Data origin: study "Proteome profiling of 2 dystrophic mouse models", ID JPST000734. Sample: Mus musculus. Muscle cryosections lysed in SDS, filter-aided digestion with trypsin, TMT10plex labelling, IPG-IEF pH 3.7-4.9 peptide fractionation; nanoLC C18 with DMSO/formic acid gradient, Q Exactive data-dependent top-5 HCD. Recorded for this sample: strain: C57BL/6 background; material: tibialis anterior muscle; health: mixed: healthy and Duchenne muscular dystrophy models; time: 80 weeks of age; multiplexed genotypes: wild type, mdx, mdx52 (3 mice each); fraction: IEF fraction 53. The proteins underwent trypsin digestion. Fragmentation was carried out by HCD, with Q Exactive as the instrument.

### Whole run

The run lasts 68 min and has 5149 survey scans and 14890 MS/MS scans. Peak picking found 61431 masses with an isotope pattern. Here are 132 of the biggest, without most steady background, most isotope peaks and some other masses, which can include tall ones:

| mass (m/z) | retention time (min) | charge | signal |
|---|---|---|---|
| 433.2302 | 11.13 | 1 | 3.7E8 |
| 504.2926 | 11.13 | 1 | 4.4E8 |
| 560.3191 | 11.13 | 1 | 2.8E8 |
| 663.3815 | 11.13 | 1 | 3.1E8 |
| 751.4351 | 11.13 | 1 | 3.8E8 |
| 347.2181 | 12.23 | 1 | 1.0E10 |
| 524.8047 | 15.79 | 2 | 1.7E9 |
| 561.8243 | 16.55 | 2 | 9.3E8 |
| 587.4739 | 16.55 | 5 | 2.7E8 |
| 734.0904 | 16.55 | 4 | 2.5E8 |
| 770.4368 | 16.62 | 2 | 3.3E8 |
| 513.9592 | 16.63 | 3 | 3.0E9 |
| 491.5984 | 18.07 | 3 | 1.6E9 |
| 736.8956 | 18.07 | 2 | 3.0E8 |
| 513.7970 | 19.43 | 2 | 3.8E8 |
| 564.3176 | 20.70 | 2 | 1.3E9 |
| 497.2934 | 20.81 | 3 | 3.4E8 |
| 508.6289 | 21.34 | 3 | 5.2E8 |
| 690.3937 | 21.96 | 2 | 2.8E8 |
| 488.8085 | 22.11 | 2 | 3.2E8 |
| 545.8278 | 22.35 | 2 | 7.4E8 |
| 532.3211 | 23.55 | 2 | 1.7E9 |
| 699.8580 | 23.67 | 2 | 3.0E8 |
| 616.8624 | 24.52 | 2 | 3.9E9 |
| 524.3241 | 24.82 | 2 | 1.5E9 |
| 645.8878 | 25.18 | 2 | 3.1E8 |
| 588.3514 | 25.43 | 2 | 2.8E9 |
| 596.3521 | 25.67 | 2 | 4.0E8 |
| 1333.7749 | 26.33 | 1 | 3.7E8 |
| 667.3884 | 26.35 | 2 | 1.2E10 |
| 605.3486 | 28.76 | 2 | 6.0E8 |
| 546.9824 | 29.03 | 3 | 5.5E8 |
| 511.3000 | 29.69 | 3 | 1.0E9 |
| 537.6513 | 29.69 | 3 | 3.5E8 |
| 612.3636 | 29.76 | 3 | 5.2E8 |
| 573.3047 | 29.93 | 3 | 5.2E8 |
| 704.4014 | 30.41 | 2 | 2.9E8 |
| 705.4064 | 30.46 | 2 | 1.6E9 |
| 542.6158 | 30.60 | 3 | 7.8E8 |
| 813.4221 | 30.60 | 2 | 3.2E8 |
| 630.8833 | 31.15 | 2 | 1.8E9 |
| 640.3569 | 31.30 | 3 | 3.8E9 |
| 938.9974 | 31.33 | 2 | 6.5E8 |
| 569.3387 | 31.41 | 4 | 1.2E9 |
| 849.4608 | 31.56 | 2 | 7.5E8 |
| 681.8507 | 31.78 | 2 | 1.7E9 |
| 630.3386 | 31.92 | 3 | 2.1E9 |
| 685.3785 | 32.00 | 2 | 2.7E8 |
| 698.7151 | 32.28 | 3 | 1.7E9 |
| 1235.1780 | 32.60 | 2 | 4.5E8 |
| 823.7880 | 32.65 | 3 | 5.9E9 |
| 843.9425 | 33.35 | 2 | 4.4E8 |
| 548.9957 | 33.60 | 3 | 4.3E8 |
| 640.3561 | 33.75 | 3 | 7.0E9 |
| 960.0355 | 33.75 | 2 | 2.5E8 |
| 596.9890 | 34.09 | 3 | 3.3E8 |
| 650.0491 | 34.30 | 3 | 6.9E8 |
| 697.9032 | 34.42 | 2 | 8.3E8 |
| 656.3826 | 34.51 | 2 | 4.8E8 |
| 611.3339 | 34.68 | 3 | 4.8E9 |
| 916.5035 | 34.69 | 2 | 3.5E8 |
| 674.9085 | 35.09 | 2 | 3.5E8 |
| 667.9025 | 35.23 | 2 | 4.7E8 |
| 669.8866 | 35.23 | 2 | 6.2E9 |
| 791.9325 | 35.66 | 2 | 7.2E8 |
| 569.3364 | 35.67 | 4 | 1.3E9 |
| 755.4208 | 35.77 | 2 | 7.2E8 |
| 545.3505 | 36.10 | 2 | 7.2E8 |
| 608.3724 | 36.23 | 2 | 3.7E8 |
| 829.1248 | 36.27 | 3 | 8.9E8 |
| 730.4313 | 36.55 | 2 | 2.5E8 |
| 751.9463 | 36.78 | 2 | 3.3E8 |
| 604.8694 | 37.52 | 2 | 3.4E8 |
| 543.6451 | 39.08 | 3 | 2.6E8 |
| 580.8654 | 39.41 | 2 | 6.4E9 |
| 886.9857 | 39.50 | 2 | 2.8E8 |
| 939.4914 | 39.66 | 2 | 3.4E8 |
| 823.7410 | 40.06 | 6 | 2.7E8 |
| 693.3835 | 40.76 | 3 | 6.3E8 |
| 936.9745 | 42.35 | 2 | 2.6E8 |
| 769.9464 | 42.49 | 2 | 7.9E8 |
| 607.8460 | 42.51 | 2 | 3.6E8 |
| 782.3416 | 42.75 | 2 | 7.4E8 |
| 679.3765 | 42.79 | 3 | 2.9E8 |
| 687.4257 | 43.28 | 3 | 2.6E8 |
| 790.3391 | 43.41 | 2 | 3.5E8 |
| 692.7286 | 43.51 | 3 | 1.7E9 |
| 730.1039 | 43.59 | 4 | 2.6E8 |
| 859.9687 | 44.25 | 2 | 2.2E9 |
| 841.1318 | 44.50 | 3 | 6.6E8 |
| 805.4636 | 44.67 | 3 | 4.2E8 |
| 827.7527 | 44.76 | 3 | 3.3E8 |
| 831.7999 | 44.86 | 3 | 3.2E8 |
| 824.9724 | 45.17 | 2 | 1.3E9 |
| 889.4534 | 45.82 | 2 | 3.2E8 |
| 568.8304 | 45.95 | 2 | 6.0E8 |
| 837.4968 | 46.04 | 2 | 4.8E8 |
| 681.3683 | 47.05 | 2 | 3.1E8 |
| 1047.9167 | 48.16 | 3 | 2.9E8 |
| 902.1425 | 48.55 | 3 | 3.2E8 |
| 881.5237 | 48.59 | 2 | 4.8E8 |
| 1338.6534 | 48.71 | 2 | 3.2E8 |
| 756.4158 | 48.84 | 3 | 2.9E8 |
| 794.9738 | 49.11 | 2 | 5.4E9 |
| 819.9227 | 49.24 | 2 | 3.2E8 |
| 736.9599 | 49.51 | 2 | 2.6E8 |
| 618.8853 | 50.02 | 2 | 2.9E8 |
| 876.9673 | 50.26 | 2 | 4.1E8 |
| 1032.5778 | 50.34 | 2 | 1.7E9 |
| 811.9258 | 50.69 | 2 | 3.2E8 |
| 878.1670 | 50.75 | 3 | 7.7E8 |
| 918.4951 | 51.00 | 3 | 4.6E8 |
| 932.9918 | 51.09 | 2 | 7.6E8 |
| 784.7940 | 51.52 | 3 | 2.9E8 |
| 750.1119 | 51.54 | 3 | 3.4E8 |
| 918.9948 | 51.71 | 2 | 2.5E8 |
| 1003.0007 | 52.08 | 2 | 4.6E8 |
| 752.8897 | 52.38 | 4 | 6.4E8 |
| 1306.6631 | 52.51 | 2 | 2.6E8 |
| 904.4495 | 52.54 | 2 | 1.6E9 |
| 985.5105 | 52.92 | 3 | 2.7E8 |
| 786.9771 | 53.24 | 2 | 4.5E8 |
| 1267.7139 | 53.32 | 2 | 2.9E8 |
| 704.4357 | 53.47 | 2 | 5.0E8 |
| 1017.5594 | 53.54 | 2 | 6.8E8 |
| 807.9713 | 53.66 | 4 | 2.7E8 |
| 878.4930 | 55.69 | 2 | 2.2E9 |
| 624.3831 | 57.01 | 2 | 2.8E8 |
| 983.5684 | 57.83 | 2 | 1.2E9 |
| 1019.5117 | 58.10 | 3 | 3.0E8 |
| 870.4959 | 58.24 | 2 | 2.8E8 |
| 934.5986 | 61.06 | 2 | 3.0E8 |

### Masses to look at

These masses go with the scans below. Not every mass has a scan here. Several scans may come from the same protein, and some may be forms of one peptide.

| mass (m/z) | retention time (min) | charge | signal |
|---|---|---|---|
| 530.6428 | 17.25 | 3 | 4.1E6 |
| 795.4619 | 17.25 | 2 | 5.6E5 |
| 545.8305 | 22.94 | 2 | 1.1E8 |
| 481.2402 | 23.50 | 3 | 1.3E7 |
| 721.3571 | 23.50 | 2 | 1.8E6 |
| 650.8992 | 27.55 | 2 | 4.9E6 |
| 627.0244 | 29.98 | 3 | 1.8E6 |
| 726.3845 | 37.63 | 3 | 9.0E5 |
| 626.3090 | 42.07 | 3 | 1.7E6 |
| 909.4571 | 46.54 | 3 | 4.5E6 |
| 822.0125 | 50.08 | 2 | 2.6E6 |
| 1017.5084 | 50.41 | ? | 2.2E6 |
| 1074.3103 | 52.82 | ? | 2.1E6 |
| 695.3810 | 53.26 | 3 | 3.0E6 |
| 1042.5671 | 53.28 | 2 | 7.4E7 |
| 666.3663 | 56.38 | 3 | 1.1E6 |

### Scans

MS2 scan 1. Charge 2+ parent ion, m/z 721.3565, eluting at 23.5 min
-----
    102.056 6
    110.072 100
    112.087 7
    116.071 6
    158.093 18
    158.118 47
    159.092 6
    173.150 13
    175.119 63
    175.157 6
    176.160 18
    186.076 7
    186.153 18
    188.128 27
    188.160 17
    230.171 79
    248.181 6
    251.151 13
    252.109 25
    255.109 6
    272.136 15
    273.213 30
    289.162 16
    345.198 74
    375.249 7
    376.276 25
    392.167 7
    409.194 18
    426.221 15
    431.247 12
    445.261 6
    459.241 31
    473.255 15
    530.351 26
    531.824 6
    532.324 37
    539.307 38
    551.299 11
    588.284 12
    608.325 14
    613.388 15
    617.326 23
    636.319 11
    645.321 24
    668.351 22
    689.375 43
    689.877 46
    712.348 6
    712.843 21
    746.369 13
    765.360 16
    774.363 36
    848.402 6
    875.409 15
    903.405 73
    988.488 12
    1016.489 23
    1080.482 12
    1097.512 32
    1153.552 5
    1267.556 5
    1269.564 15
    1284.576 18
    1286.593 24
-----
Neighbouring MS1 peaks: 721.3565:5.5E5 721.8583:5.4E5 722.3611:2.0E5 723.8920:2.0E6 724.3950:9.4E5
Identified fragments: 175.119 -> y1, 289.162 -> y2, 426.221 -> y3, 539.307 -> y4, 668.351 -> y5, 1097.512 -> y8, 345.198 -> b1, 459.241 -> b2, 645.321 -> b3, 774.363 -> b4, 903.405 -> b5, 1016.489 -> b6, 1153.552 -> b7, 158.093 -> y1-NH3, 272.136 -> y2-NH3, 409.194 -> y3-NH3, 1080.482 -> y8-NH3, 431.247 -> a2, 617.326 -> a3, 746.369 -> a4, 875.409 -> a5, 988.488 -> a6, 712.348 -> p-H2O²⁺, 712.843 -> p-NH3²⁺, 251.151 -> internal-LH, 252.109 -> internal-HN, 102.056 -> immonium E, 110.072 -> immonium H, 112.087 -> immonium R-NH3, 159.092 -> immonium W, 230.171 -> cleaved tag
Candidates, best first: {"[+229.1629]-DNWEELHNR": 0.99}
Source protein: Puromycin-sensitive aminopeptidase (Npepps, Q11011)

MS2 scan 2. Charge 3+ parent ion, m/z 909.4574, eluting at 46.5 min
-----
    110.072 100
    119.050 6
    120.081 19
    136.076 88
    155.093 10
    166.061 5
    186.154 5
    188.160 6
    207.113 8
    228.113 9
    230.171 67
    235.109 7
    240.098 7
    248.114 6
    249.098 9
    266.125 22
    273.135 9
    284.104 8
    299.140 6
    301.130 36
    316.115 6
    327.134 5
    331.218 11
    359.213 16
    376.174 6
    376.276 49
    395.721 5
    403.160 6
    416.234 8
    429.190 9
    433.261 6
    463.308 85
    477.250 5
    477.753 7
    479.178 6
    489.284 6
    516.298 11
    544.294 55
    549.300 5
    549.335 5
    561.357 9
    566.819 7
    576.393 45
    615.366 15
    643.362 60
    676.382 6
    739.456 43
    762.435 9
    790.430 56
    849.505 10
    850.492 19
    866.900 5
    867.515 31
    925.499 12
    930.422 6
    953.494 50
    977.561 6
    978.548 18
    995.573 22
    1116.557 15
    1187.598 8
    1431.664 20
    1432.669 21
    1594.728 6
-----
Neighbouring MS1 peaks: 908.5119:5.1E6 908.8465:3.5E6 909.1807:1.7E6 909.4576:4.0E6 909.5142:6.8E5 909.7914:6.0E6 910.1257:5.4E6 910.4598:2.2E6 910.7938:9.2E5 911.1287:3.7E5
Identified fragments: 376.276 -> y1, 463.308 -> y2, 576.393 -> y3, 739.456 -> y4, 867.515 -> y5, 995.573 -> y6, 566.819 -> y7²⁺, 359.213 -> b1, 416.234 -> b2, 544.294 -> b3, 643.362 -> b4, 790.430 -> b5, 953.494 -> b6, 1116.557 -> b7, 1187.598 -> b8, 1431.664 -> b10, 1594.728 -> b11, 930.422 -> b13²⁺, 849.505 -> y5-H2O, 850.492 -> y5-NH3, 977.561 -> y6-H2O, 978.548 -> y6-NH3, 489.284 -> y6-H2O²⁺, 331.218 -> a1, 516.298 -> a3, 615.366 -> a4, 762.435 -> a5, 925.499 -> a6, 207.113 -> internal-YA-CO, 235.109 -> internal-YA, 266.125 -> internal-HQ, 273.135 -> internal-YH-CO, 299.140 -> internal-YY-CO, 301.130 -> internal-YH, 316.115 -> internal-AED, 327.134 -> internal-YY, 429.190 -> internal-YHQ, 479.178 -> internal-YAED, 110.072 -> immonium H, 120.081 -> immonium F, 136.076 -> immonium Y, 230.171 -> cleaved tag, 1432.669 -> b10+i
Candidates, best first: {"[+229.1629]-EGQVFYYAEDYHQQYLSK[+229.1629]": 0.99}
Source protein: Mitochondrial peptide methionine sulfoxide reductase (Msra, Q9D6Y7)

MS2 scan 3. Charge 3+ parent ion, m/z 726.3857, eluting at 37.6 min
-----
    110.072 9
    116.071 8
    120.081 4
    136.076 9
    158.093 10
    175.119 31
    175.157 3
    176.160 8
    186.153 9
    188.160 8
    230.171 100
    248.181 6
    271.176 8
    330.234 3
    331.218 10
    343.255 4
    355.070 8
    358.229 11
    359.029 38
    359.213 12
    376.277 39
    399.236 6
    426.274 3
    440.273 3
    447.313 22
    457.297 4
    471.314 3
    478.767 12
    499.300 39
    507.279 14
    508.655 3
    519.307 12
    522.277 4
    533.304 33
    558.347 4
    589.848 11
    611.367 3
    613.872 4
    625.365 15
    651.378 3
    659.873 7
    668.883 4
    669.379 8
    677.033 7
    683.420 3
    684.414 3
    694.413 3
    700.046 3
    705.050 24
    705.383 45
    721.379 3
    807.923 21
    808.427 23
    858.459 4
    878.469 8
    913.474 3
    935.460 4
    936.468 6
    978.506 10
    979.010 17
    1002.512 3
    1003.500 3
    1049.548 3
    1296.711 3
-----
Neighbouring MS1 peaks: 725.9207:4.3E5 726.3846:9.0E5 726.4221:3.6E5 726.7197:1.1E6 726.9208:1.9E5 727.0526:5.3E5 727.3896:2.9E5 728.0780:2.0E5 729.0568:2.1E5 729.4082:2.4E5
Identified fragments: 175.119 -> y1, 359.213 -> b1, 522.277 -> b2, 440.273 -> b3²⁺, 533.304 -> b5²⁺, 589.848 -> b6²⁺, 625.365 -> b7²⁺, 668.883 -> b8²⁺, 807.923 -> b10²⁺, 158.093 -> y1-NH3, 271.176 -> y2-NH3, 399.236 -> y3-NH3, 499.300 -> y4-CH4SO, 935.460 -> y8-CH4SO, 659.873 -> b8-H2O²⁺, 936.468 -> b12-H2O²⁺, 331.218 -> a1, 705.050 -> p-CH4SO³⁺, 136.076 -> immonium Y, 230.171 -> cleaved tag, 705.383 -> p-CH4SO³⁺+i, 808.427 -> b10²⁺+i
Candidates, best first: {"[+229.1629]-EYK[+229.1629]GELASYDM[+15.9949]QLR": 0.99}
Source protein: Isocitrate dehydrogenase [NAD] subunit, mitochondrial (Idh3b, Q91VA7)

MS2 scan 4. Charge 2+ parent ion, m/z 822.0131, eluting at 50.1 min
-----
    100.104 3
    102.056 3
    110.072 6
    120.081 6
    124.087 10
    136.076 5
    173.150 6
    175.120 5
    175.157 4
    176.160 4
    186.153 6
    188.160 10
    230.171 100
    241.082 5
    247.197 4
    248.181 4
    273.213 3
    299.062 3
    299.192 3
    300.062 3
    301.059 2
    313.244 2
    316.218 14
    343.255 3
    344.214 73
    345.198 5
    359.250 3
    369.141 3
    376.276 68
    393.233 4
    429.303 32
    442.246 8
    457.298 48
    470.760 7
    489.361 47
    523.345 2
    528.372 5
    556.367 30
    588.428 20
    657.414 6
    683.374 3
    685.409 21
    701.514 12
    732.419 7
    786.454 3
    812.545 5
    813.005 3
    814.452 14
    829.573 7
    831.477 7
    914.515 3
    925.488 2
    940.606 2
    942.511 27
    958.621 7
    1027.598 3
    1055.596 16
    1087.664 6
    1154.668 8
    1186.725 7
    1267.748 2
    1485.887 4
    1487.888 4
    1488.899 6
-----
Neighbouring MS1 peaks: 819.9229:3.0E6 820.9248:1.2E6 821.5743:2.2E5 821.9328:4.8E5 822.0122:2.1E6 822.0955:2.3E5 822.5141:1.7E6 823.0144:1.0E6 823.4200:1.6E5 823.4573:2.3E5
Identified fragments: 376.276 -> y1, 489.361 -> y2, 588.428 -> y3, 701.514 -> y4, 829.573 -> y5, 958.621 -> y6, 1087.664 -> y7, 1186.725 -> y8, 344.214 -> b1, 457.298 -> b2, 556.367 -> b3, 685.409 -> b4, 814.452 -> b5, 942.511 -> b6, 1055.596 -> b7, 1154.668 -> b8, 1267.748 -> b9, 359.250 -> y1-NH3, 812.545 -> y5-NH3, 940.606 -> y6-H2O, 925.488 -> b6-NH3, 316.218 -> a1, 429.303 -> a2, 528.372 -> a3, 657.414 -> a4, 786.454 -> a5, 914.515 -> a6, 1027.598 -> a7, 813.005 -> p-H2O²⁺, 102.056 -> immonium E, 230.171 -> cleaved tag
Candidates, best first: {"[+229.1629]-NIVEEQLVLK[+229.1629]": 0.99}
Source protein: Complex I assembly factor ACAD9, mitochondrial (Acad9, Q8JZN5)

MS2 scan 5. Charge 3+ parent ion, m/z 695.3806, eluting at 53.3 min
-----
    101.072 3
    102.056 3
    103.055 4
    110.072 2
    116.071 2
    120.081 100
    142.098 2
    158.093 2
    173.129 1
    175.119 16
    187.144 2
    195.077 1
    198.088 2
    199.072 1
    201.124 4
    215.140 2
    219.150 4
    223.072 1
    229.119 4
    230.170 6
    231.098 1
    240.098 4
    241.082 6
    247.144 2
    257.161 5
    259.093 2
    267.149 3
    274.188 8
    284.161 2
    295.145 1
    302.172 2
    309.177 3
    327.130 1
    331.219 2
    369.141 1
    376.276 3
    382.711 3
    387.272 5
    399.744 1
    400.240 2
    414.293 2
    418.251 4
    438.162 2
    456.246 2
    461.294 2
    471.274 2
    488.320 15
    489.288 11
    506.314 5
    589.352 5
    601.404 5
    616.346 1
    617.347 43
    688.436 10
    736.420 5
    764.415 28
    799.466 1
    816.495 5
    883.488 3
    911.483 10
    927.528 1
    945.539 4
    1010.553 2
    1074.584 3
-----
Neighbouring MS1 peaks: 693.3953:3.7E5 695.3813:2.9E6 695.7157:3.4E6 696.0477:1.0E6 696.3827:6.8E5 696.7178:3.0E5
Identified fragments: 175.119 -> y1, 274.188 -> y2, 387.272 -> y3, 488.320 -> y4, 601.404 -> y5, 688.436 -> y6, 816.495 -> y7, 945.539 -> y8, 1074.584 -> y9, 331.219 -> b1, 418.251 -> b2, 489.288 -> b3, 617.347 -> b4, 764.415 -> b5, 911.483 -> b6, 1010.553 -> b7, 158.093 -> y1-NH3, 257.161 -> y2-NH3, 799.466 -> y7-NH3, 399.744 -> y7-H2O²⁺, 927.528 -> y8-H2O, 400.240 -> b2-H2O, 471.274 -> b3-H2O, 461.294 -> a3, 589.352 -> a4, 736.420 -> a5, 883.488 -> a6, 173.129 -> internal-SI-CO, 187.144 -> internal-IT-CO, 201.124 -> internal-SI, 215.140 -> internal-IT, 219.150 -> internal-FV-CO, 229.119 -> internal-VE, 231.098 -> internal-EE-CO, 241.082 -> internal-EE-H2O, 247.144 -> internal-FV, 259.093 -> internal-EE, 267.149 -> internal-FF-CO, 284.161 -> internal-SIT-H2O, 295.145 -> internal-FF, 302.172 -> internal-SIT, 101.072 -> immonium Q, 102.056 -> immonium E, 120.081 -> immonium F, 230.170 -> cleaved tag
Candidates, best first: {"[+229.1629]-TSAQFFVEEQSITIVR": 0.99}
Source protein: Obscurin (Obscn, A2AAJ9)

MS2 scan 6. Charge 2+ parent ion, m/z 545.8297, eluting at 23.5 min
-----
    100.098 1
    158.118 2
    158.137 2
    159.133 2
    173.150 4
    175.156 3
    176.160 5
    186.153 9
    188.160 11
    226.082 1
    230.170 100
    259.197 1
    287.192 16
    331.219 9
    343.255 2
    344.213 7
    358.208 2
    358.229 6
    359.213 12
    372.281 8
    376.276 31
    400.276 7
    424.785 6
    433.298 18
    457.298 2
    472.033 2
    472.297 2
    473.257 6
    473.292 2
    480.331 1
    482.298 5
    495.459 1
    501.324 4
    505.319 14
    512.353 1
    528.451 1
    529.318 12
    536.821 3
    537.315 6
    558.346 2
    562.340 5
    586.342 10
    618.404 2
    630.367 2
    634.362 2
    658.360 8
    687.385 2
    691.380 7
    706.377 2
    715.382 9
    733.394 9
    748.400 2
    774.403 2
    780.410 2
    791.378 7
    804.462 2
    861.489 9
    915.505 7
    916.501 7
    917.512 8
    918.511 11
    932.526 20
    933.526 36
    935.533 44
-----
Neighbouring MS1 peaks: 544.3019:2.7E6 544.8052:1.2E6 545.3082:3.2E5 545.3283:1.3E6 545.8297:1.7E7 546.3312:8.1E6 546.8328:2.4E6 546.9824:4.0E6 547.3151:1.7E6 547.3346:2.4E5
Identified fragments: 331.219 -> y2, 634.362 -> y4, 691.380 -> y5, 804.462 -> y6, 287.192 -> b1, 400.276 -> b2, 457.298 -> b3, 259.197 -> a1, 372.281 -> a2, 536.821 -> p-H2O²⁺, 537.315 -> p-NH3²⁺, 230.170 -> cleaved tag
Candidates, best first: {"[+229.1629]-GLGRM[+15.9949]RR": 0.35, "none of these": 0.65}
Source protein: DNA replication licensing factor MCM2 (Mcm2, P97310), if the peptide is right

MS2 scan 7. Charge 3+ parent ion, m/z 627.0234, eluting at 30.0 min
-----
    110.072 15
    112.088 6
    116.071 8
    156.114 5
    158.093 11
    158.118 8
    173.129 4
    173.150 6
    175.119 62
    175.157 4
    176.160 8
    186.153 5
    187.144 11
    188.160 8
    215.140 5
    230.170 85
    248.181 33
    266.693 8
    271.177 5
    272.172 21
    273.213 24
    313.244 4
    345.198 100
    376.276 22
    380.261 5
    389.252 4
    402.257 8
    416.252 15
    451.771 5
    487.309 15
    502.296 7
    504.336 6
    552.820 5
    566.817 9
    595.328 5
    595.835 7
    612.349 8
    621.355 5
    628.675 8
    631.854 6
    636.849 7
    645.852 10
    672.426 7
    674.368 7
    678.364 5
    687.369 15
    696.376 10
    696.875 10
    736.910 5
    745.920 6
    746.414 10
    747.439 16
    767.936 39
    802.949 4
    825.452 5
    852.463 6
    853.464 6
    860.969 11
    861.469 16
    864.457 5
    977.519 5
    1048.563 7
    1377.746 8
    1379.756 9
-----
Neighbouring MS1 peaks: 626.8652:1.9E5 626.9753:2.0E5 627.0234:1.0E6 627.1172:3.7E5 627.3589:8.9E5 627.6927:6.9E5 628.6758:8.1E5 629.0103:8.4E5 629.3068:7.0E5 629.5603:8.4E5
Identified fragments: 175.119 -> y1, 389.252 -> y3, 747.439 -> y7, 977.519 -> y9, 1048.563 -> y10, 767.936 -> y12²⁺, 345.198 -> b1, 416.252 -> b3²⁺, 451.771 -> b4²⁺, 502.296 -> b5²⁺, 566.817 -> b6²⁺, 595.328 -> b7²⁺, 645.852 -> b8²⁺, 696.376 -> b9²⁺, 158.093 -> y1-NH3, 271.177 -> y2-NH3, 636.849 -> b8-H2O²⁺, 687.369 -> b9-H2O²⁺, 736.910 -> b10-H2O²⁺, 187.144 -> internal-TL-CO, 215.140 -> internal-TL, 487.309 -> internal-K[+229.1629]E, 112.088 -> immonium R-NH3, 230.170 -> cleaved tag, 595.835 -> b7²⁺+i, 696.875 -> b9²⁺+i
Candidates, best first: {"[+229.1629]-N[+0.9840]K[+229.1629]EATEGTTVTLR": 0.99}
Source protein: Obscurin (Obscn, A2AAJ9)

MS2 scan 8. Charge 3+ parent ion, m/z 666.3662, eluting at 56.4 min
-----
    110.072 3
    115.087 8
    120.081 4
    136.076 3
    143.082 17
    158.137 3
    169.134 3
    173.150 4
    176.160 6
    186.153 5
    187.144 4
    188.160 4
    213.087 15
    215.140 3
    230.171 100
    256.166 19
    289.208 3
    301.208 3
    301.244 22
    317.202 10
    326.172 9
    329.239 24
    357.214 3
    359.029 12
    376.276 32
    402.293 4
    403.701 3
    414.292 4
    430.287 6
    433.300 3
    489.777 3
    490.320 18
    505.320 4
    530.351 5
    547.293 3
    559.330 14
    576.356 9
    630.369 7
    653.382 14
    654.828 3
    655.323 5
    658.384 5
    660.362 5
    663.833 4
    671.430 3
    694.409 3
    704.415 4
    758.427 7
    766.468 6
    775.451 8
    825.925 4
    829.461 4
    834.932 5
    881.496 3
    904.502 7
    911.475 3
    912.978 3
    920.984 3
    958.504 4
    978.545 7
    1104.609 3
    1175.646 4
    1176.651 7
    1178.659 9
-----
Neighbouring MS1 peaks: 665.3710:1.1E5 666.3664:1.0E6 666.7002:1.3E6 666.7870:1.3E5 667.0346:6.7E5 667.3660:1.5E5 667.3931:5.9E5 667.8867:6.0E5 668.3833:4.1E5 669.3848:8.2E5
Identified fragments: no assignments
Candidates, best first: no peptide assigned

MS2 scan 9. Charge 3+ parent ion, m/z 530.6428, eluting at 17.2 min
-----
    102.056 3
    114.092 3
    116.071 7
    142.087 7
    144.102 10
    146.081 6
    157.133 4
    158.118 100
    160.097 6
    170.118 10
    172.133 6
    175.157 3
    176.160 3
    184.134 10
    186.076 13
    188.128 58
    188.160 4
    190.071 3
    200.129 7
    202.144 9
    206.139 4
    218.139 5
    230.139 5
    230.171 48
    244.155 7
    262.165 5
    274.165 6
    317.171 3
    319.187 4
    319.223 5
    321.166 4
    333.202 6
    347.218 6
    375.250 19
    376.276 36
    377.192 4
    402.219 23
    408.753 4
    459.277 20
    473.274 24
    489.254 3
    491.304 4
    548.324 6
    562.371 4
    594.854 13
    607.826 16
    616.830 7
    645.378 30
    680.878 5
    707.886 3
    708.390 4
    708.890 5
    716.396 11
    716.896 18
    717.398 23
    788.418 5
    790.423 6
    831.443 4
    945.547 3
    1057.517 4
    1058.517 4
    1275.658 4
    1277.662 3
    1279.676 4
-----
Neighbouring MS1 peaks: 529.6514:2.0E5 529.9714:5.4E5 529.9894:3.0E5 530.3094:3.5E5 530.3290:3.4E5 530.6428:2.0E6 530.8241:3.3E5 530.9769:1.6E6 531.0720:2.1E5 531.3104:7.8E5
Identified fragments: 376.276 -> y1, 491.304 -> y2, 548.324 -> y3, 645.378 -> y4, 831.443 -> y6, 594.854 -> y7²⁺, 402.219 -> b2, 408.753 -> b4²⁺, 945.547 -> b5, 473.274 -> b5²⁺, 607.826 -> b8²⁺, 102.056 -> immonium E, 230.171 -> cleaved tag
Candidates, best first: {"[+229.1629]-GDK[+229.1629]GEPGDK[+229.1629]": 0.99}
Source protein: Collagen alpha-2(I) chain (Col1a2, Q01149)

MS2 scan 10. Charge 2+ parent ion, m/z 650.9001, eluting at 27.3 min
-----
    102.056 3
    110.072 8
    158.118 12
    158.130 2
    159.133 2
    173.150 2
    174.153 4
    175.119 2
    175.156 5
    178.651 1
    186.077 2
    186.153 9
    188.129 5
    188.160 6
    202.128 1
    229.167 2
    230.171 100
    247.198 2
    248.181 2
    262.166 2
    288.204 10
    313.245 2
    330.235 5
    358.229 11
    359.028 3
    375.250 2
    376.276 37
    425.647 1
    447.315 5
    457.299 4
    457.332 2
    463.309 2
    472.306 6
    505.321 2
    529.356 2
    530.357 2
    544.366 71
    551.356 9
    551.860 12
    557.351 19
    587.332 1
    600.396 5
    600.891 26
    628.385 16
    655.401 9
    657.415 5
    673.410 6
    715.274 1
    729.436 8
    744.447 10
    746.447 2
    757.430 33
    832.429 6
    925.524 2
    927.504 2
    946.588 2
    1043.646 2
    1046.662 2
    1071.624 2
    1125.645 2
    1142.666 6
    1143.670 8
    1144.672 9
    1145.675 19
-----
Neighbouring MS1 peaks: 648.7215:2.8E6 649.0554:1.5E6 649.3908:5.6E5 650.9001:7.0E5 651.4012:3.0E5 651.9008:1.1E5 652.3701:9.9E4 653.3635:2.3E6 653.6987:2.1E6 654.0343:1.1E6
Identified fragments: 376.276 -> y1, 447.315 -> y2, 544.366 -> y3, 673.410 -> y4, 744.447 -> y5, 557.351 -> b2, 628.385 -> b3, 757.430 -> b4, 925.524 -> b6, 655.401 -> y4-H2O, 529.356 -> a2, 600.396 -> a3, 729.436 -> a4, 102.056 -> immonium E, 230.171 -> cleaved tag
Candidates, best first: {"[+229.1629]-VK[+100.0160]AEPAK[+229.1629]": 0.90}
Source protein: Phosphoglycerate kinase 1 (Pgk1, P09411)

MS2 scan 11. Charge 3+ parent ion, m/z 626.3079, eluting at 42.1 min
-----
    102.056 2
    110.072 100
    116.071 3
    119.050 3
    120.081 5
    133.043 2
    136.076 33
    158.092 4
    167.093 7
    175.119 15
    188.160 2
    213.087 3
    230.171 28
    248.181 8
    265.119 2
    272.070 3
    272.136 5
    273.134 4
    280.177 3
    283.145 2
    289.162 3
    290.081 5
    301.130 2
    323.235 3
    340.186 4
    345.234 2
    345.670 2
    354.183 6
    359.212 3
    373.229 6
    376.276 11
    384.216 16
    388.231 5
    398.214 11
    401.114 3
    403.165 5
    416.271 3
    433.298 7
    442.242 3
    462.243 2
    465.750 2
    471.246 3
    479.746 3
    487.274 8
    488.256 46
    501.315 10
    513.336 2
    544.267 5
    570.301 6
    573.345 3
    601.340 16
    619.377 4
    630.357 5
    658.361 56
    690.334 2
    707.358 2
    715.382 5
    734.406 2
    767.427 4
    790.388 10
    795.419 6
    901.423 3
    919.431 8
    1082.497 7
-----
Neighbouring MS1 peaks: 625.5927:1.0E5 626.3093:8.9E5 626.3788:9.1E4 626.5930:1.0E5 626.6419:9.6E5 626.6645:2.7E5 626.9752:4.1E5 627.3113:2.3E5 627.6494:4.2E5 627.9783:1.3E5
Identified fragments: 175.119 -> y1, 289.162 -> y2, 388.231 -> y3, 501.315 -> y4, 630.357 -> y5, 790.388 -> y6, 919.431 -> y7, 1082.497 -> y8, 373.229 -> b1, 488.256 -> b2, 601.340 -> b3, 658.361 -> b4, 795.419 -> b5, 398.214 -> b5²⁺, 479.746 -> b6²⁺, 544.267 -> b7²⁺, 158.092 -> y1-NH3, 272.136 -> y2-NH3, 901.423 -> y7-H2O, 345.234 -> a1, 573.345 -> a3, 767.427 -> a5, 272.070 -> internal-EC[+57.0215]-H2O, 273.134 -> internal-HY-CO, 290.081 -> internal-EC[+57.0215], 301.130 -> internal-HY, 403.165 -> internal-C[+57.0215]EL, 102.056 -> immonium E, 110.072 -> immonium H, 133.043 -> immonium C(cam), 136.076 -> immonium Y, 230.171 -> cleaved tag
Candidates, best first: {"[+229.1629]-E[+14.0157]DLGHYEC[+57.0215]ELVNR": 0.80, "[+229.1629]-ED[+14.0157]LGHYEC[+57.0215]ELVNR": 0.10}
Source protein: Obscurin (Obscn, A2AAJ9)

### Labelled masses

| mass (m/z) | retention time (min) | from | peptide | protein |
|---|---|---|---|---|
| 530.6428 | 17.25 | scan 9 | [+229.1629]-GDK[+229.1629]GEPGDK[+229.1629] | Col1a2 |
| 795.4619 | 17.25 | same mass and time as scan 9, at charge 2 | [+229.1629]-GDK[+229.1629]GEPGDK[+229.1629] | Col1a2 |
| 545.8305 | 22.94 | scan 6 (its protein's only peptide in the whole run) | [+229.1629]-GLGRM[+15.9949]RR (only a guess) | Mcm2, if the peptide is right (rests on one peptide) |
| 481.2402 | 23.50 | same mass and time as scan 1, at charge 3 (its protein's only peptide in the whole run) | [+229.1629]-DNWEELHNR | Npepps (rests on one peptide) |
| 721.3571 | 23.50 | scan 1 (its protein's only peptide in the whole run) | [+229.1629]-DNWEELHNR | Npepps (rests on one peptide) |
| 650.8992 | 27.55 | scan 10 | [+229.1629]-VK[+100.0160]AEPAK[+229.1629] | Pgk1 |
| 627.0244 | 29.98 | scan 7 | [+229.1629]-N[+0.9840]K[+229.1629]EATEGTTVTLR | Obscn |
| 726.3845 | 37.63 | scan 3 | [+229.1629]-EYK[+229.1629]GELASYDM[+15.9949]QLR | Idh3b |
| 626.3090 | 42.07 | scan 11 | [+229.1629]-E[+14.0157]DLGHYEC[+57.0215]ELVNR (site uncertain) | Obscn |
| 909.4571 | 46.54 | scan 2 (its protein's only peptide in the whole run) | [+229.1629]-EGQVFYYAEDYHQQYLSK[+229.1629] | Msra (rests on one peptide) |
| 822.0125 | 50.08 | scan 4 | [+229.1629]-NIVEEQLVLK[+229.1629] | Acad9 |
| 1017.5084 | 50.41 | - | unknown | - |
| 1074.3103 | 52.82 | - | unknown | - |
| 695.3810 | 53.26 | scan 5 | [+229.1629]-TSAQFFVEEQSITIVR | Obscn |
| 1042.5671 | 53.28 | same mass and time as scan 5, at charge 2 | [+229.1629]-TSAQFFVEEQSITIVR | Obscn |
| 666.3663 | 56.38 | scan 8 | unknown | - |

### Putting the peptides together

- Scans 5, 7 and 11: 3 peptides of Obscurin (Obscn, A2AAJ9). These scans cover residues 2800-2815, 3714-3726 and 7124-7136 of its 8886 residues.